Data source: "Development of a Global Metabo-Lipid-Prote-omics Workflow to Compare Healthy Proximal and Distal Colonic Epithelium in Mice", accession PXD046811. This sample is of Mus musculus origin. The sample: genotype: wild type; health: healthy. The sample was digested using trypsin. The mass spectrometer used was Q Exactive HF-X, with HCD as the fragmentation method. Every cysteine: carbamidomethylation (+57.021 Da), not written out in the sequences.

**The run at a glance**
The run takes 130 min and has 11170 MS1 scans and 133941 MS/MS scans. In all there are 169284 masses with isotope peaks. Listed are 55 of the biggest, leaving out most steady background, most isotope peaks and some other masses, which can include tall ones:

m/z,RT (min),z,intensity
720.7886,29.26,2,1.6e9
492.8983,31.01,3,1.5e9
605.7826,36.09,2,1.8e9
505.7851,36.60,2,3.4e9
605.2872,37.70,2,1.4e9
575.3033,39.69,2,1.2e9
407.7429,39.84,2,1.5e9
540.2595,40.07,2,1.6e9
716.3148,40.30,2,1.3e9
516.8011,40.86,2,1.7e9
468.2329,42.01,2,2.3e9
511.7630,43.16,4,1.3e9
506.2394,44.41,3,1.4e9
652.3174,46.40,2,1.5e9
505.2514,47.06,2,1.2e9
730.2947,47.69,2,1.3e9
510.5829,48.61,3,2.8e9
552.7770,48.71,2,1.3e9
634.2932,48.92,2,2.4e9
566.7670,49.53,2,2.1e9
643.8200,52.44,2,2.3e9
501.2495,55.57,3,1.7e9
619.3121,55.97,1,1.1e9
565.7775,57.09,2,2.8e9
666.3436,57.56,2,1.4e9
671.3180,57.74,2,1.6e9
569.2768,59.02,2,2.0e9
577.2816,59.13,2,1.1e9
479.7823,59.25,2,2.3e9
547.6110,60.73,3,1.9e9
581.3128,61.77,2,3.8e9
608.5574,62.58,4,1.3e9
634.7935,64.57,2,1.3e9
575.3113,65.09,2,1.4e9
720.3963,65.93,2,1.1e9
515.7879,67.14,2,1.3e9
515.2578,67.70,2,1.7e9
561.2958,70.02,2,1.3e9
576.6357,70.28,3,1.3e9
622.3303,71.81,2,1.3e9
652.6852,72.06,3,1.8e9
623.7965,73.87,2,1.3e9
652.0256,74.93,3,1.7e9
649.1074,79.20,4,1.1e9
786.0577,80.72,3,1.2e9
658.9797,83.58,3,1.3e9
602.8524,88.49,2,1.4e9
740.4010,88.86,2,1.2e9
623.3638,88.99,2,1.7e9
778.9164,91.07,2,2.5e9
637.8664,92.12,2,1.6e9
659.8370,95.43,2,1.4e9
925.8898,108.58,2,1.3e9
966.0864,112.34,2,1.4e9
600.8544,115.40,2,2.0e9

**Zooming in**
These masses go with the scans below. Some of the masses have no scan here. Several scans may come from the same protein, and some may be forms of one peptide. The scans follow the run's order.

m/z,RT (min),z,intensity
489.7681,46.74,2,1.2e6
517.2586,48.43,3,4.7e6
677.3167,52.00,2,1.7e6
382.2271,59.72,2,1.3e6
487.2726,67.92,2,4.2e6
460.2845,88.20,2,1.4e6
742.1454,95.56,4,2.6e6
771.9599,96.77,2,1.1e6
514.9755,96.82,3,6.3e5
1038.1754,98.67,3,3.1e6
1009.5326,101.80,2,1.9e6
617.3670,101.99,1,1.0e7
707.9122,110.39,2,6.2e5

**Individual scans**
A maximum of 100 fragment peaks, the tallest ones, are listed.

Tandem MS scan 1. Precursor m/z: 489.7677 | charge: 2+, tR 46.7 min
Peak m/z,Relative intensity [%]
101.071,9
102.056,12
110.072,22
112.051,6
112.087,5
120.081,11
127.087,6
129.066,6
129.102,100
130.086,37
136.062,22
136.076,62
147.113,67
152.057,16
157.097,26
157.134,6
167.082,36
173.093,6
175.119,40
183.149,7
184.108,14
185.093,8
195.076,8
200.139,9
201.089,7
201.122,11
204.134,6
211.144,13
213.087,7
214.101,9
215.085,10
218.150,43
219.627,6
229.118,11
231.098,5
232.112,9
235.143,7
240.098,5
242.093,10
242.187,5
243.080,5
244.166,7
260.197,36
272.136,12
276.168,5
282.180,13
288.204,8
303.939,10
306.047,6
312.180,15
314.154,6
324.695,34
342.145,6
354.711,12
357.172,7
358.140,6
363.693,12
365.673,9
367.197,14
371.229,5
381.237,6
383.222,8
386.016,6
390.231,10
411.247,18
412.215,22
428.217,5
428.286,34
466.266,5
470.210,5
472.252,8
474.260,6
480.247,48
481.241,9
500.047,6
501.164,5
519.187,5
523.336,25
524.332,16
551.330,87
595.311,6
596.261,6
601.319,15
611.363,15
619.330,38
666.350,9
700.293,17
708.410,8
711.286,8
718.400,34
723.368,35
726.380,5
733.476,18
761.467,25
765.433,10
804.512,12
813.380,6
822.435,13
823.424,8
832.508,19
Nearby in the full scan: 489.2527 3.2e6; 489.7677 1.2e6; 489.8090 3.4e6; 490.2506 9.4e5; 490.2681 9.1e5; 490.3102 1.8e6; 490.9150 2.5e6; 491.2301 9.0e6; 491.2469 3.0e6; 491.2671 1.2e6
Hits:
- GVVGAEVYGK (prob. 99%)
Protein: Epiplakin (Eppk1, Q8R0W0)
Assignments:
- 147.113: y1
- 204.134: y2
- 367.197: y3
- 466.266: y4
- 595.311: y5
- 666.350: y6
- 723.368: y7
- 822.435: y8
- 157.097: b2
- 130.086: y1-17
- 129.102: a2
- 102.056: imm(E)
- 136.076: imm(Y)

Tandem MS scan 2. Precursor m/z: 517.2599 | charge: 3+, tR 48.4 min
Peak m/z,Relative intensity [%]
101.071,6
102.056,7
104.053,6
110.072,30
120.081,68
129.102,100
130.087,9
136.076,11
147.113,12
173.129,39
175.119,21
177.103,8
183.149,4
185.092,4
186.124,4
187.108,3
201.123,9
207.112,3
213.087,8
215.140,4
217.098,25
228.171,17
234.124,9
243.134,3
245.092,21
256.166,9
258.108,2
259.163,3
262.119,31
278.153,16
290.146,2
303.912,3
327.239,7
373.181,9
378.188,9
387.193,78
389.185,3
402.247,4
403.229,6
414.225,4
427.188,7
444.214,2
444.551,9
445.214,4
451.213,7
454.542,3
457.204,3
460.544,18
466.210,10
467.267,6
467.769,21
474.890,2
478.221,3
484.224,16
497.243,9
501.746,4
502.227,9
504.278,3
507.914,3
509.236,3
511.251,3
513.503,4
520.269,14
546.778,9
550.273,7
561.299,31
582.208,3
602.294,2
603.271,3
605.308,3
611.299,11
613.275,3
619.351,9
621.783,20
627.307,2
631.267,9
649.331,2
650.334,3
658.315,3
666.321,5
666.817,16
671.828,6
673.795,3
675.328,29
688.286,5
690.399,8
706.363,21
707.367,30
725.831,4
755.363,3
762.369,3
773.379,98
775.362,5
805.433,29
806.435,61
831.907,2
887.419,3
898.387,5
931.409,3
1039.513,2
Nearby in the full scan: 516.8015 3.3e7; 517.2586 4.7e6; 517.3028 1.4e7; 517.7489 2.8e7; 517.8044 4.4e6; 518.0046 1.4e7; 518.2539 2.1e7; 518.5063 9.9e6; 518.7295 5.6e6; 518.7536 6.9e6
Hits:
- TVQEVTEMDSVRR (prob. 90%)
Protein: Epiplakin (Eppk1, Q8R0W0)
Assignments:
- 175.119: y1
- 259.163: y4^2
- 497.243: y8^2
- 546.778: y9^2
- 611.299: y10^2
- 675.328: y11^2
- 201.123: b2
- 602.294: y10-18^2
- 666.321: y11-18^2
- 666.817: y11-17^2
- 173.129: a2
- 511.251: prec-18^3
- 101.071: imm(Q)
- 102.056: imm(E)
- 104.053: imm(M)
Probably mixed in: VKVGVNGFGR, charge 2, m/z 516.80; its peaks: b2 228.171, b3 327.239, y5 550.273, y7 706.363, y8 805.433

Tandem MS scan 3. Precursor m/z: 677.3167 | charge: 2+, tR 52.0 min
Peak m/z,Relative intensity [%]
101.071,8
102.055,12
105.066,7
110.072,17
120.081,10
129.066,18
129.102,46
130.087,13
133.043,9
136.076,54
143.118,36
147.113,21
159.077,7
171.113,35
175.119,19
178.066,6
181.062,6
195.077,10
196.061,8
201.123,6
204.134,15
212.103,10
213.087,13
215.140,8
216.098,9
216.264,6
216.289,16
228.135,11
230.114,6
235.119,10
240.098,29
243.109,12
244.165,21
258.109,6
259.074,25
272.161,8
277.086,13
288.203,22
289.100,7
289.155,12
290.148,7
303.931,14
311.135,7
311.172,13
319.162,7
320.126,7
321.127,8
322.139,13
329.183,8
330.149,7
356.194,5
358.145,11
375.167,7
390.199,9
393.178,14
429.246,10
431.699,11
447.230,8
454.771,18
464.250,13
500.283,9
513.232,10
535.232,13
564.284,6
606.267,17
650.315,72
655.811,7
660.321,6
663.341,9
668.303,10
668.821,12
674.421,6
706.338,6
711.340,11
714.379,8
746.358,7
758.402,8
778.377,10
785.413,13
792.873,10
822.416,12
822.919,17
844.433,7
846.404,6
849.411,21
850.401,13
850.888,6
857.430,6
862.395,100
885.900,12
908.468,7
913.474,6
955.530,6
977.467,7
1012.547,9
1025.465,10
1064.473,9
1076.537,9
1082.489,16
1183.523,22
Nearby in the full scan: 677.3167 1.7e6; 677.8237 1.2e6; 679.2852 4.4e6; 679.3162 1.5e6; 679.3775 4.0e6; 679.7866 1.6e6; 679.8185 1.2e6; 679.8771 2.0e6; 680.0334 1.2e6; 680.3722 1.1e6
Hits:
- AVTGYPDPYGGEK (prob. 90%)
Protein: Epiplakin (Eppk1, Q8R0W0)
Assignments:
- 147.113: y1
- 390.199: y4
- 650.315: y6
- 862.395: y8
- 431.699: y8^2
- 1025.465: y9
- 513.232: y9^2
- 1082.489: y10
- 1183.523: y11
- 171.113: b2
- 272.161: b3
- 329.183: b4
- 129.102: y1-18
- 130.087: y1-17
- 1064.473: y10-18
- 311.172: b4-18
- 143.118: a2
- 244.165: a3
- 322.139: int TGY
- 375.167: int PYGG
- 102.055: imm(E)
- 136.076: imm(Y)

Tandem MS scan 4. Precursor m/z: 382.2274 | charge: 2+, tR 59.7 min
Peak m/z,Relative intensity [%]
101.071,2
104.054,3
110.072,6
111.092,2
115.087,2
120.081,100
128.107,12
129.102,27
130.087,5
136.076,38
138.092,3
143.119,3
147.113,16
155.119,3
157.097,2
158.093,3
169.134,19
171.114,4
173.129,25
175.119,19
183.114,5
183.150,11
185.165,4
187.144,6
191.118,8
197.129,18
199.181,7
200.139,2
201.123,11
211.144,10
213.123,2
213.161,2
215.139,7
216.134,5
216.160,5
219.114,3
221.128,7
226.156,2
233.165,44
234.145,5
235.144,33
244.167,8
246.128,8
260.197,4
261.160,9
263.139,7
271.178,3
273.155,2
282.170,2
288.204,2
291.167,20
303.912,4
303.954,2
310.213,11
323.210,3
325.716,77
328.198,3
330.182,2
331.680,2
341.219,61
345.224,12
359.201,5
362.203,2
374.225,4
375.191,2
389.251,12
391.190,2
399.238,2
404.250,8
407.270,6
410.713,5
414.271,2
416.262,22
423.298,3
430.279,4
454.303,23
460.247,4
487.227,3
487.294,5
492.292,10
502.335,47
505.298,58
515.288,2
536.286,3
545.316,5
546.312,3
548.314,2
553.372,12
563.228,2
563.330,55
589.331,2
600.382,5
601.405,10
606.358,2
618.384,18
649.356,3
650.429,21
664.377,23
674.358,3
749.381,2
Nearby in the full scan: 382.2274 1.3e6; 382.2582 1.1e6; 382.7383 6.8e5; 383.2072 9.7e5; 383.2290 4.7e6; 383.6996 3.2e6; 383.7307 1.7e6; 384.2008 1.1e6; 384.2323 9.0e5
Hits:
- VTFAGLR (prob. 99%)
Protein: Epiplakin (Eppk1, Q8R0W0)
Assignments:
- 175.119: y1
- 288.204: y2
- 345.224: y3
- 416.262: y4
- 563.330: y5
- 282.170: y5^2
- 664.377: y6
- 201.123: b2
- 589.331: b6
- 158.093: y1-17
- 271.178: y2-17
- 328.198: y3-17
- 399.238: y4-17
- 183.114: b2-18
- 330.182: b3-18
- 173.129: a2
- 120.081: imm(F)

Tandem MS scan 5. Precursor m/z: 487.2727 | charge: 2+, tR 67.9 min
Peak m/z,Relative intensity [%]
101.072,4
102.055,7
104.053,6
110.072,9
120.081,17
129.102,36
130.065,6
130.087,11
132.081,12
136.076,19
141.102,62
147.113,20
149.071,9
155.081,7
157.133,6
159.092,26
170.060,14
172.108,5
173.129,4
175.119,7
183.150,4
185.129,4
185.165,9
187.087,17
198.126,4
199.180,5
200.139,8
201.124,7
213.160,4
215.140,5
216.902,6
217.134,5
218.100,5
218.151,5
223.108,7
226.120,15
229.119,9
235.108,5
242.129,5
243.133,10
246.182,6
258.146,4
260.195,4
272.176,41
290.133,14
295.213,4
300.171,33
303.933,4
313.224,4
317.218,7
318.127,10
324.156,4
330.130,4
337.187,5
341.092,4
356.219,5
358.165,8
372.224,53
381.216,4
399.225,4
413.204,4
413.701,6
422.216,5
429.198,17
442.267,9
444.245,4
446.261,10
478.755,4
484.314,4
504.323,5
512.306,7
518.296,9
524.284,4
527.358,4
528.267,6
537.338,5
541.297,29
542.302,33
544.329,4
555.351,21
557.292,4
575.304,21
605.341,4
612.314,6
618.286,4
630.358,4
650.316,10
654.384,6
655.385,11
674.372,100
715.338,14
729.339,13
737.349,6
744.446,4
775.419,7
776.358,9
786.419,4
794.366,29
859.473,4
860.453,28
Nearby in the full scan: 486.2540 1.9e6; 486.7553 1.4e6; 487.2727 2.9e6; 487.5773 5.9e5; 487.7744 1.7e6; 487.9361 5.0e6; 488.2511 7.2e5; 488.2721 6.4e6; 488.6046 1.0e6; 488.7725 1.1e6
Hits:
- LWVEEAVK (prob. 99%)
Protein: Epiplakin (Eppk1, Q8R0W0)
Assignments:
- 147.113: y1
- 246.182: y2
- 317.218: y3
- 446.261: y4
- 575.304: y5
- 674.372: y6
- 860.453: y7
- 300.171: b2
- 129.102: y1-18
- 130.087: y1-17
- 557.292: y5-18
- 422.216: y7-17^2
- 272.176: a2
- 478.755: prec-17^2
- 330.130: int EEA
- 429.198: int VEEA
- 102.055: imm(E)
- 159.092: imm(W)
Probably mixed in: AKIELLGSYDPQK, charge 3, m/z 487.94; its peaks: b2 200.139, b3 313.224, y3 372.224, b4 442.267, b5 555.351, y5 650.316, y6 737.349, y7 794.366

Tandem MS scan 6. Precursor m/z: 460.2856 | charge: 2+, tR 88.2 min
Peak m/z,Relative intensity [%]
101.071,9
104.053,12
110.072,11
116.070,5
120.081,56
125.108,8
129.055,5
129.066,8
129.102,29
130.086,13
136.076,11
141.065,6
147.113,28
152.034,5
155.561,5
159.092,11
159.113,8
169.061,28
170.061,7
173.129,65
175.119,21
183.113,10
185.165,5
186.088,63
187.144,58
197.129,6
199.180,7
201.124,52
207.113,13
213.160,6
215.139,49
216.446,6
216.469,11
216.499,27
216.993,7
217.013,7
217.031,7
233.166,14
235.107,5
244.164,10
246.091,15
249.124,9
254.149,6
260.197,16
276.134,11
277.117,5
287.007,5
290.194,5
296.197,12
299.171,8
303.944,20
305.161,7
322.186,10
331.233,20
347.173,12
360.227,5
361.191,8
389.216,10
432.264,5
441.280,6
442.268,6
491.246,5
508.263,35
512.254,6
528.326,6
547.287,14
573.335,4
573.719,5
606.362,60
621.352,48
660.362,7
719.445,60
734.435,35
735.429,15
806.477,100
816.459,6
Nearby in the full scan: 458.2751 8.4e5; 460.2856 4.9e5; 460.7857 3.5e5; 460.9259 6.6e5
Hits:
- LSLFQAIK (prob. 99%)
Protein: Epiplakin (Eppk1, Q8R0W0)
Assignments:
- 147.113: y1
- 260.197: y2
- 331.233: y3
- 606.362: y5
- 719.445: y6
- 360.227: y6^2
- 806.477: y7
- 201.124: b2
- 129.102: y1-18
- 130.086: y1-17
- 441.280: y4-18
- 442.268: y4-17
- 183.113: b2-18
- 296.197: b3-18
- 173.129: a2
- 347.173: int FQA
- 389.216: int LFQ
- 101.071: imm(Q)
- 120.081: imm(F)

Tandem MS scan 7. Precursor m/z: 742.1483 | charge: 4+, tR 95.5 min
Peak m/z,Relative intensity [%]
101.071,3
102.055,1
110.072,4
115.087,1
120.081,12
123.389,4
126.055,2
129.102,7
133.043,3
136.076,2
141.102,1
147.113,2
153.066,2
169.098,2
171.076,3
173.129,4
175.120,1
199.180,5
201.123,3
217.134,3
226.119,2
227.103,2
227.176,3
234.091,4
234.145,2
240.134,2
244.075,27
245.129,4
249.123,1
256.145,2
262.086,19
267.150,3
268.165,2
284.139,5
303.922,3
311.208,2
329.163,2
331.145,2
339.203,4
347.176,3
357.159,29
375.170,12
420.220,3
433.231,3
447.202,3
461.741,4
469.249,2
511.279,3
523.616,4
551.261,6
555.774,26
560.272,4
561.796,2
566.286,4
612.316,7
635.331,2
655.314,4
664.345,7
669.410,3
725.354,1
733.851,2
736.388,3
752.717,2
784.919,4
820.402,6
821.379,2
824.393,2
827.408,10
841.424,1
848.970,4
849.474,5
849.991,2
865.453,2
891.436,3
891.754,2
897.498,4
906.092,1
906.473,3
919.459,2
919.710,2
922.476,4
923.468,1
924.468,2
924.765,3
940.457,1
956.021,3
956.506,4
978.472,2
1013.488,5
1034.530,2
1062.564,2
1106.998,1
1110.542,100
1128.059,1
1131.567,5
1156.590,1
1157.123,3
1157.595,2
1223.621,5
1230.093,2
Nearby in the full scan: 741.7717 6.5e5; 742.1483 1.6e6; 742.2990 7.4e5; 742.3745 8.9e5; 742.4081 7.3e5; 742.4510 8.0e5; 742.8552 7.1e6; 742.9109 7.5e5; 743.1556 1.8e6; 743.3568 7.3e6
Hits:
- LLEAQVSTGGVVDPTTHLHLPMPVAVQR (prob. 90%)
Protein: Epiplakin (Eppk1, Q8R0W0)
Assignments:
- 175.120: y1
- 669.410: y6
- 897.498: y8
- 848.970: y15^2
- 906.473: y16^2
- 956.021: y17^2
- 1062.564: y20^2
- 227.176: b2
- 956.506: b10
- 199.180: a2
- 101.071: imm(Q)
- 102.055: imm(E)
- 110.072: imm(H)
- 849.474: y15^2 13C
Probably mixed in: CTIPWYIMTSGR, charge 2, m/z 742.86; its peaks: b2 262.086, b3 375.170, y4 420.220, y5 551.261, y6 664.345, y7 827.408, y8 1013.488, y9 1110.542, y10 1223.621

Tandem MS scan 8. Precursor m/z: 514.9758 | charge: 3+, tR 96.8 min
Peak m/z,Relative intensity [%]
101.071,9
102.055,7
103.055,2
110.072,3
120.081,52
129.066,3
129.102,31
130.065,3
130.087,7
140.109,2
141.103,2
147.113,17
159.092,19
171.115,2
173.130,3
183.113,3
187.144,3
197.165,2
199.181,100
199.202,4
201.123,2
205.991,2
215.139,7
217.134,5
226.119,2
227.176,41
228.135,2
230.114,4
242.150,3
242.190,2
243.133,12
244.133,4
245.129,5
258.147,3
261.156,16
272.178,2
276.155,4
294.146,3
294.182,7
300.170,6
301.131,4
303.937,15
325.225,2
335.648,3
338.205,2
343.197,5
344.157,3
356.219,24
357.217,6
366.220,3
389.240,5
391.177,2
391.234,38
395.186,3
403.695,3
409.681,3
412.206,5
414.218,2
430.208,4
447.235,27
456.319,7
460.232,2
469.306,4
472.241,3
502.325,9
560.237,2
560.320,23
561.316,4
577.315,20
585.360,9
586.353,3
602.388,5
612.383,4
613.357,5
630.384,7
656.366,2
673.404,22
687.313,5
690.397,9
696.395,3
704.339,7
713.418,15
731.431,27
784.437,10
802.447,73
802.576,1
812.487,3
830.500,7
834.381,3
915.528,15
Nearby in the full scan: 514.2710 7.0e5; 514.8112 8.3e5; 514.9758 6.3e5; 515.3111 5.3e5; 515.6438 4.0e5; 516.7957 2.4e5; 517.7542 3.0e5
Hits:
- KITLEQVTQLLEK (prob. 99%)
Protein: Epiplakin (Eppk1, Q8R0W0)
Assignments:
- 147.113: y1
- 276.155: y2
- 389.240: y3
- 502.325: y4
- 630.384: y5
- 731.431: y6
- 366.220: y6^2
- 830.500: y7
- 242.190: b2
- 456.319: b4
- 585.360: b5
- 713.418: b6
- 357.217: b6^2
- 812.487: b7
- 129.102: y1-18
- 130.087: y1-17
- 258.147: y2-18
- 613.357: y5-17
- 325.225: b3-18
- 696.395: b6-17
- 690.397: b12-17^2
- 101.071: imm(Q)
- 102.055: imm(E)
Probably mixed in: LLELLWNK, charge 2, m/z 514.81; its peaks: b2 227.176, y2 261.156, b3 356.219, y3 447.235, b4 469.306, y4 560.320, y5 673.404, y6 802.447, y7 915.528

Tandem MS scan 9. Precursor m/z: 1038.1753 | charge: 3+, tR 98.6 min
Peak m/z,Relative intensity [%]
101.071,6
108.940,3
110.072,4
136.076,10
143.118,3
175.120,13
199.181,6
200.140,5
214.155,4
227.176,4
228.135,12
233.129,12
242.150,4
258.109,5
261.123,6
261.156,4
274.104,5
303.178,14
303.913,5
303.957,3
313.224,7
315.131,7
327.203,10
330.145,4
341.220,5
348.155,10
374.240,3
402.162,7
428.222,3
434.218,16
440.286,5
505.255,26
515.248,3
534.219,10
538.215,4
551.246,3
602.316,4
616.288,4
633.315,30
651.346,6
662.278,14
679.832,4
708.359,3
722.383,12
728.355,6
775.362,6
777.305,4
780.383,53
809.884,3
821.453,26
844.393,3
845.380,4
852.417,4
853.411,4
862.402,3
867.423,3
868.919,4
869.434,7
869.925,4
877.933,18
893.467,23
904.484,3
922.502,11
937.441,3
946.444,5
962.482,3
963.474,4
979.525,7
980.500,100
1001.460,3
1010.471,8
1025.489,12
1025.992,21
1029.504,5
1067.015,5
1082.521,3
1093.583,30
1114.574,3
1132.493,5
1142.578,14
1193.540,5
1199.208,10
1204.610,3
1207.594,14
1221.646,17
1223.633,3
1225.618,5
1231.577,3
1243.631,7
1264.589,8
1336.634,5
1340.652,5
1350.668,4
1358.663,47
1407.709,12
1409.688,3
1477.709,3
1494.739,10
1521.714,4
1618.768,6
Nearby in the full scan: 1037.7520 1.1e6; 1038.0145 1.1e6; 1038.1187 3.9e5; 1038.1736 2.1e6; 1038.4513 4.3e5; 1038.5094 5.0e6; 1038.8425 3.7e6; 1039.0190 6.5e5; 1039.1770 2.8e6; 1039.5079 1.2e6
Hits:
- LLSAEHAVTGYTDPYSGEQISLFQAMQR (prob. 99%)
Protein: Epiplakin (Eppk1, Q8R0W0)
Assignments:
- 175.120: y1
- 303.178: y2
- 434.218: y3
- 505.255: y4
- 633.315: y5
- 780.383: y6
- 893.467: y7
- 980.500: y8
- 1093.583: y9
- 1221.646: y10
- 1407.709: y12
- 1494.739: y13
- 877.933: y15^2
- 1231.577: y22^2
- 227.176: b2
- 651.346: b6
- 722.383: b7
- 821.453: b8
- 922.502: b9
- 979.525: b10
- 1142.578: b11
- 1243.631: b12
- 1358.663: b13
- 679.832: b13^2
- 728.355: b14^2
- 1618.768: b15
- 809.884: b15^2
- 853.411: b16^2
- 946.444: b18^2
- 1010.471: b19^2
- 1067.015: b20^2
- 616.288: y5-17
- 962.482: y8-18
- 963.474: y8-17
- 1204.610: y10-17
- 602.316: y10-18^2
- 1477.709: y13-17
- 868.919: y15-18^2
- 904.484: b9-18
- 1225.618: b12-18
- 1340.652: b13-18
- 844.393: b16-18^2
- 937.441: b18-18^2
- 1001.460: b19-18^2
- 199.181: a2
- 214.155: int QI-28
- 233.129: int PY-28
- 242.150: int QI
- 258.109: int EQ
- 261.123: int PY
- 274.104: int SGE
- 315.131: int GEQ
- 330.145: int PYS-18
- 348.155: int PYS
- 402.162: int SGEQ
- 534.219: int PYSGE
- 662.278: int PYSGEQ
- 101.071: imm(Q)
- 110.072: imm(H)
- 136.076: imm(Y)
Probably mixed in: LGGIVLPNDGQCHLENNVYTMSHYYDYPSIAHLVQK, charge 4, m/z 1037.25; its peaks: b3 228.135, b4 341.220, y3 374.240, b5 440.286

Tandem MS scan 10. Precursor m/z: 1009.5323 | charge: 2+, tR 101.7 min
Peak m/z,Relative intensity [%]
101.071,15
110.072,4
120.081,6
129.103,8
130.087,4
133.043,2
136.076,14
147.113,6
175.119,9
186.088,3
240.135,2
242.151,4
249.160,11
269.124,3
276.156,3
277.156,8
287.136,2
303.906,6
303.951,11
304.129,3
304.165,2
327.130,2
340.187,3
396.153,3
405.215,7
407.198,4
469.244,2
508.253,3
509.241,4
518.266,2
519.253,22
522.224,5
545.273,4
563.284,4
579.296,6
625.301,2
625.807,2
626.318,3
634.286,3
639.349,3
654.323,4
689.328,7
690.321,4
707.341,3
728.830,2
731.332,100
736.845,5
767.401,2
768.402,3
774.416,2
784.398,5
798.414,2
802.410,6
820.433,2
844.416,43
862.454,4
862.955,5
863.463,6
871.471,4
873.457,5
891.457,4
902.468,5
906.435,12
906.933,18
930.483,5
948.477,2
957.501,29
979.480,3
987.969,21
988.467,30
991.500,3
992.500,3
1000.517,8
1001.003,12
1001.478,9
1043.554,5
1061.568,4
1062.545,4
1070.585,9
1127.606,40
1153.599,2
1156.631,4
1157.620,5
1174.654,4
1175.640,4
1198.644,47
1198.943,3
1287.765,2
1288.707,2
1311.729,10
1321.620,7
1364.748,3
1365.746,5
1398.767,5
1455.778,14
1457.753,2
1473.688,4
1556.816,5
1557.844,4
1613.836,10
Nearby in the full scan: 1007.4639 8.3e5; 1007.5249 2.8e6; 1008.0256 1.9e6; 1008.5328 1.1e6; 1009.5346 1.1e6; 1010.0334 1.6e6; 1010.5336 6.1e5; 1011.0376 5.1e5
Hits:
- YLQGTGSIAGLLLPDSQER (prob. 99%)
Protein: Epiplakin (Eppk1, Q8R0W0)
Assignments:
- 175.119: y1
- 304.165: y2
- 519.253: y4
- 634.286: y5
- 731.332: y6
- 844.416: y7
- 957.501: y8
- 1070.585: y9
- 1127.606: y10
- 1198.644: y11
- 1311.729: y12
- 1398.767: y13
- 1455.778: y14
- 1556.816: y15
- 1613.836: y16
- 871.471: y17^2
- 277.156: b2
- 405.215: b3
- 563.284: b5
- 707.341: b7
- 820.433: b8
- 891.457: b9
- 948.477: b10
- 1061.568: b11
- 1174.654: b12
- 287.136: y2-17
- 798.414: y16-18^2
- 862.454: y17-18^2
- 862.955: y17-17^2
- 545.273: b5-18
- 689.328: b7-18
- 690.321: b7-17
- 802.410: b8-18
- 873.457: b9-18
- 930.483: b10-18
- 1043.554: b11-18
- 1156.631: b12-18
- 1157.620: b12-17
- 249.160: a2
- 863.463: a9
- 1000.517: prec-18^2
- 186.088: int QG
- 242.151: int LQ
- 101.071: imm(Q)
- 136.076: imm(Y)

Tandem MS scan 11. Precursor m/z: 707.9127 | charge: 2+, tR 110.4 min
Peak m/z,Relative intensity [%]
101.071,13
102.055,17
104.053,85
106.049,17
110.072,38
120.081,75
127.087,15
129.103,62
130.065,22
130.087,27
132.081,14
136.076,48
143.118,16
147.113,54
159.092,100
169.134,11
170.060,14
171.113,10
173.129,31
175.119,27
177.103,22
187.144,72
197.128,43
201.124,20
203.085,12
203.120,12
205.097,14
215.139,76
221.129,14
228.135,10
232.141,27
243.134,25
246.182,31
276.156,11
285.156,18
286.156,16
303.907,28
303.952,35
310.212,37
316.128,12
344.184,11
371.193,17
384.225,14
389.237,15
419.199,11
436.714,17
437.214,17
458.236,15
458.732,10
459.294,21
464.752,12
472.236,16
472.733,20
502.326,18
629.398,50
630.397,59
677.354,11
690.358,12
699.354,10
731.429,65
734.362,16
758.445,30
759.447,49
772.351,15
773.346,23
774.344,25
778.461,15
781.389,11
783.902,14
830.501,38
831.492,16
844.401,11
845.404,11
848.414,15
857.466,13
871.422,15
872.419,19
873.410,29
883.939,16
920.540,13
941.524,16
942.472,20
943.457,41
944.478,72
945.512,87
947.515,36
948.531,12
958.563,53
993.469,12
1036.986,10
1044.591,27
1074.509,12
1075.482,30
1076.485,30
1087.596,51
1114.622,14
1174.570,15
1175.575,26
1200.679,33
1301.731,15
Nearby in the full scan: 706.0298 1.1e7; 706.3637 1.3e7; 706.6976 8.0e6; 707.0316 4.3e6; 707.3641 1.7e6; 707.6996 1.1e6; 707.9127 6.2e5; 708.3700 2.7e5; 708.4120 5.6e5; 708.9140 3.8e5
Relative to scan 8, the neutral mass is about 128.09 Da lighter. The peaks in common include scan 8's y1, y2, y3, y4, y6 and y7.
Hits:
- ITLEQVTQLLEK (prob. 99%)
Protein: Epiplakin (Eppk1, Q8R0W0)
Assignments:
- 147.113: y1
- 276.156: y2
- 389.237: y3
- 502.326: y4
- 731.429: y6
- 830.501: y7
- 958.563: y8
- 1087.596: y9
- 1200.679: y10
- 1301.731: y11
- 215.139: b2
- 129.103: y1-18
- 130.087: y1-17
- 941.524: y8-17
- 197.128: b2-18
- 310.212: b3-18
- 187.144: a2
- 344.184: int TLE
- 371.193: int LEQ
- 101.071: imm(Q)
- 102.055: imm(E)

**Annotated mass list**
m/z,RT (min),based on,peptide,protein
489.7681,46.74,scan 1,GVVGAEVYGK,Eppk1
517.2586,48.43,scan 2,TVQEVTEMDSVRR,Eppk1
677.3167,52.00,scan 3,AVTGYPDPYGGEK,Eppk1
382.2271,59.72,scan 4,VTFAGLR,Eppk1
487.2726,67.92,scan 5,LWVEEAVK,Eppk1
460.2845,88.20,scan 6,LSLFQAIK,Eppk1
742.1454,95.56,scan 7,LLEAQVSTGGVVDPTTHLHLPMPVAVQR,Eppk1
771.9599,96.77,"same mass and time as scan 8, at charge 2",KITLEQVTQLLEK,Eppk1
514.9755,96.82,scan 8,KITLEQVTQLLEK,Eppk1
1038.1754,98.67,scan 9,LLSAEHAVTGYTDPYSGEQISLFQAMQR,Eppk1
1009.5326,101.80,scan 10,YLQGTGSIAGLLLPDSQER,Eppk1
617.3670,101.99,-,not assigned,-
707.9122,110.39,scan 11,ITLEQVTQLLEK,Eppk1

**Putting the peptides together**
- Scans 1, 2, 3, 4, 5, 6, 7, 8, 9, 10 and 11: 11 peptides of Epiplakin (Eppk1, Q8R0W0). These scans cover residues 125-145, 344-351, 566-572, 613-631, 689-716, 866-878, 999-1008, 1047-1074 and 1561-1573 of its 6548 residues.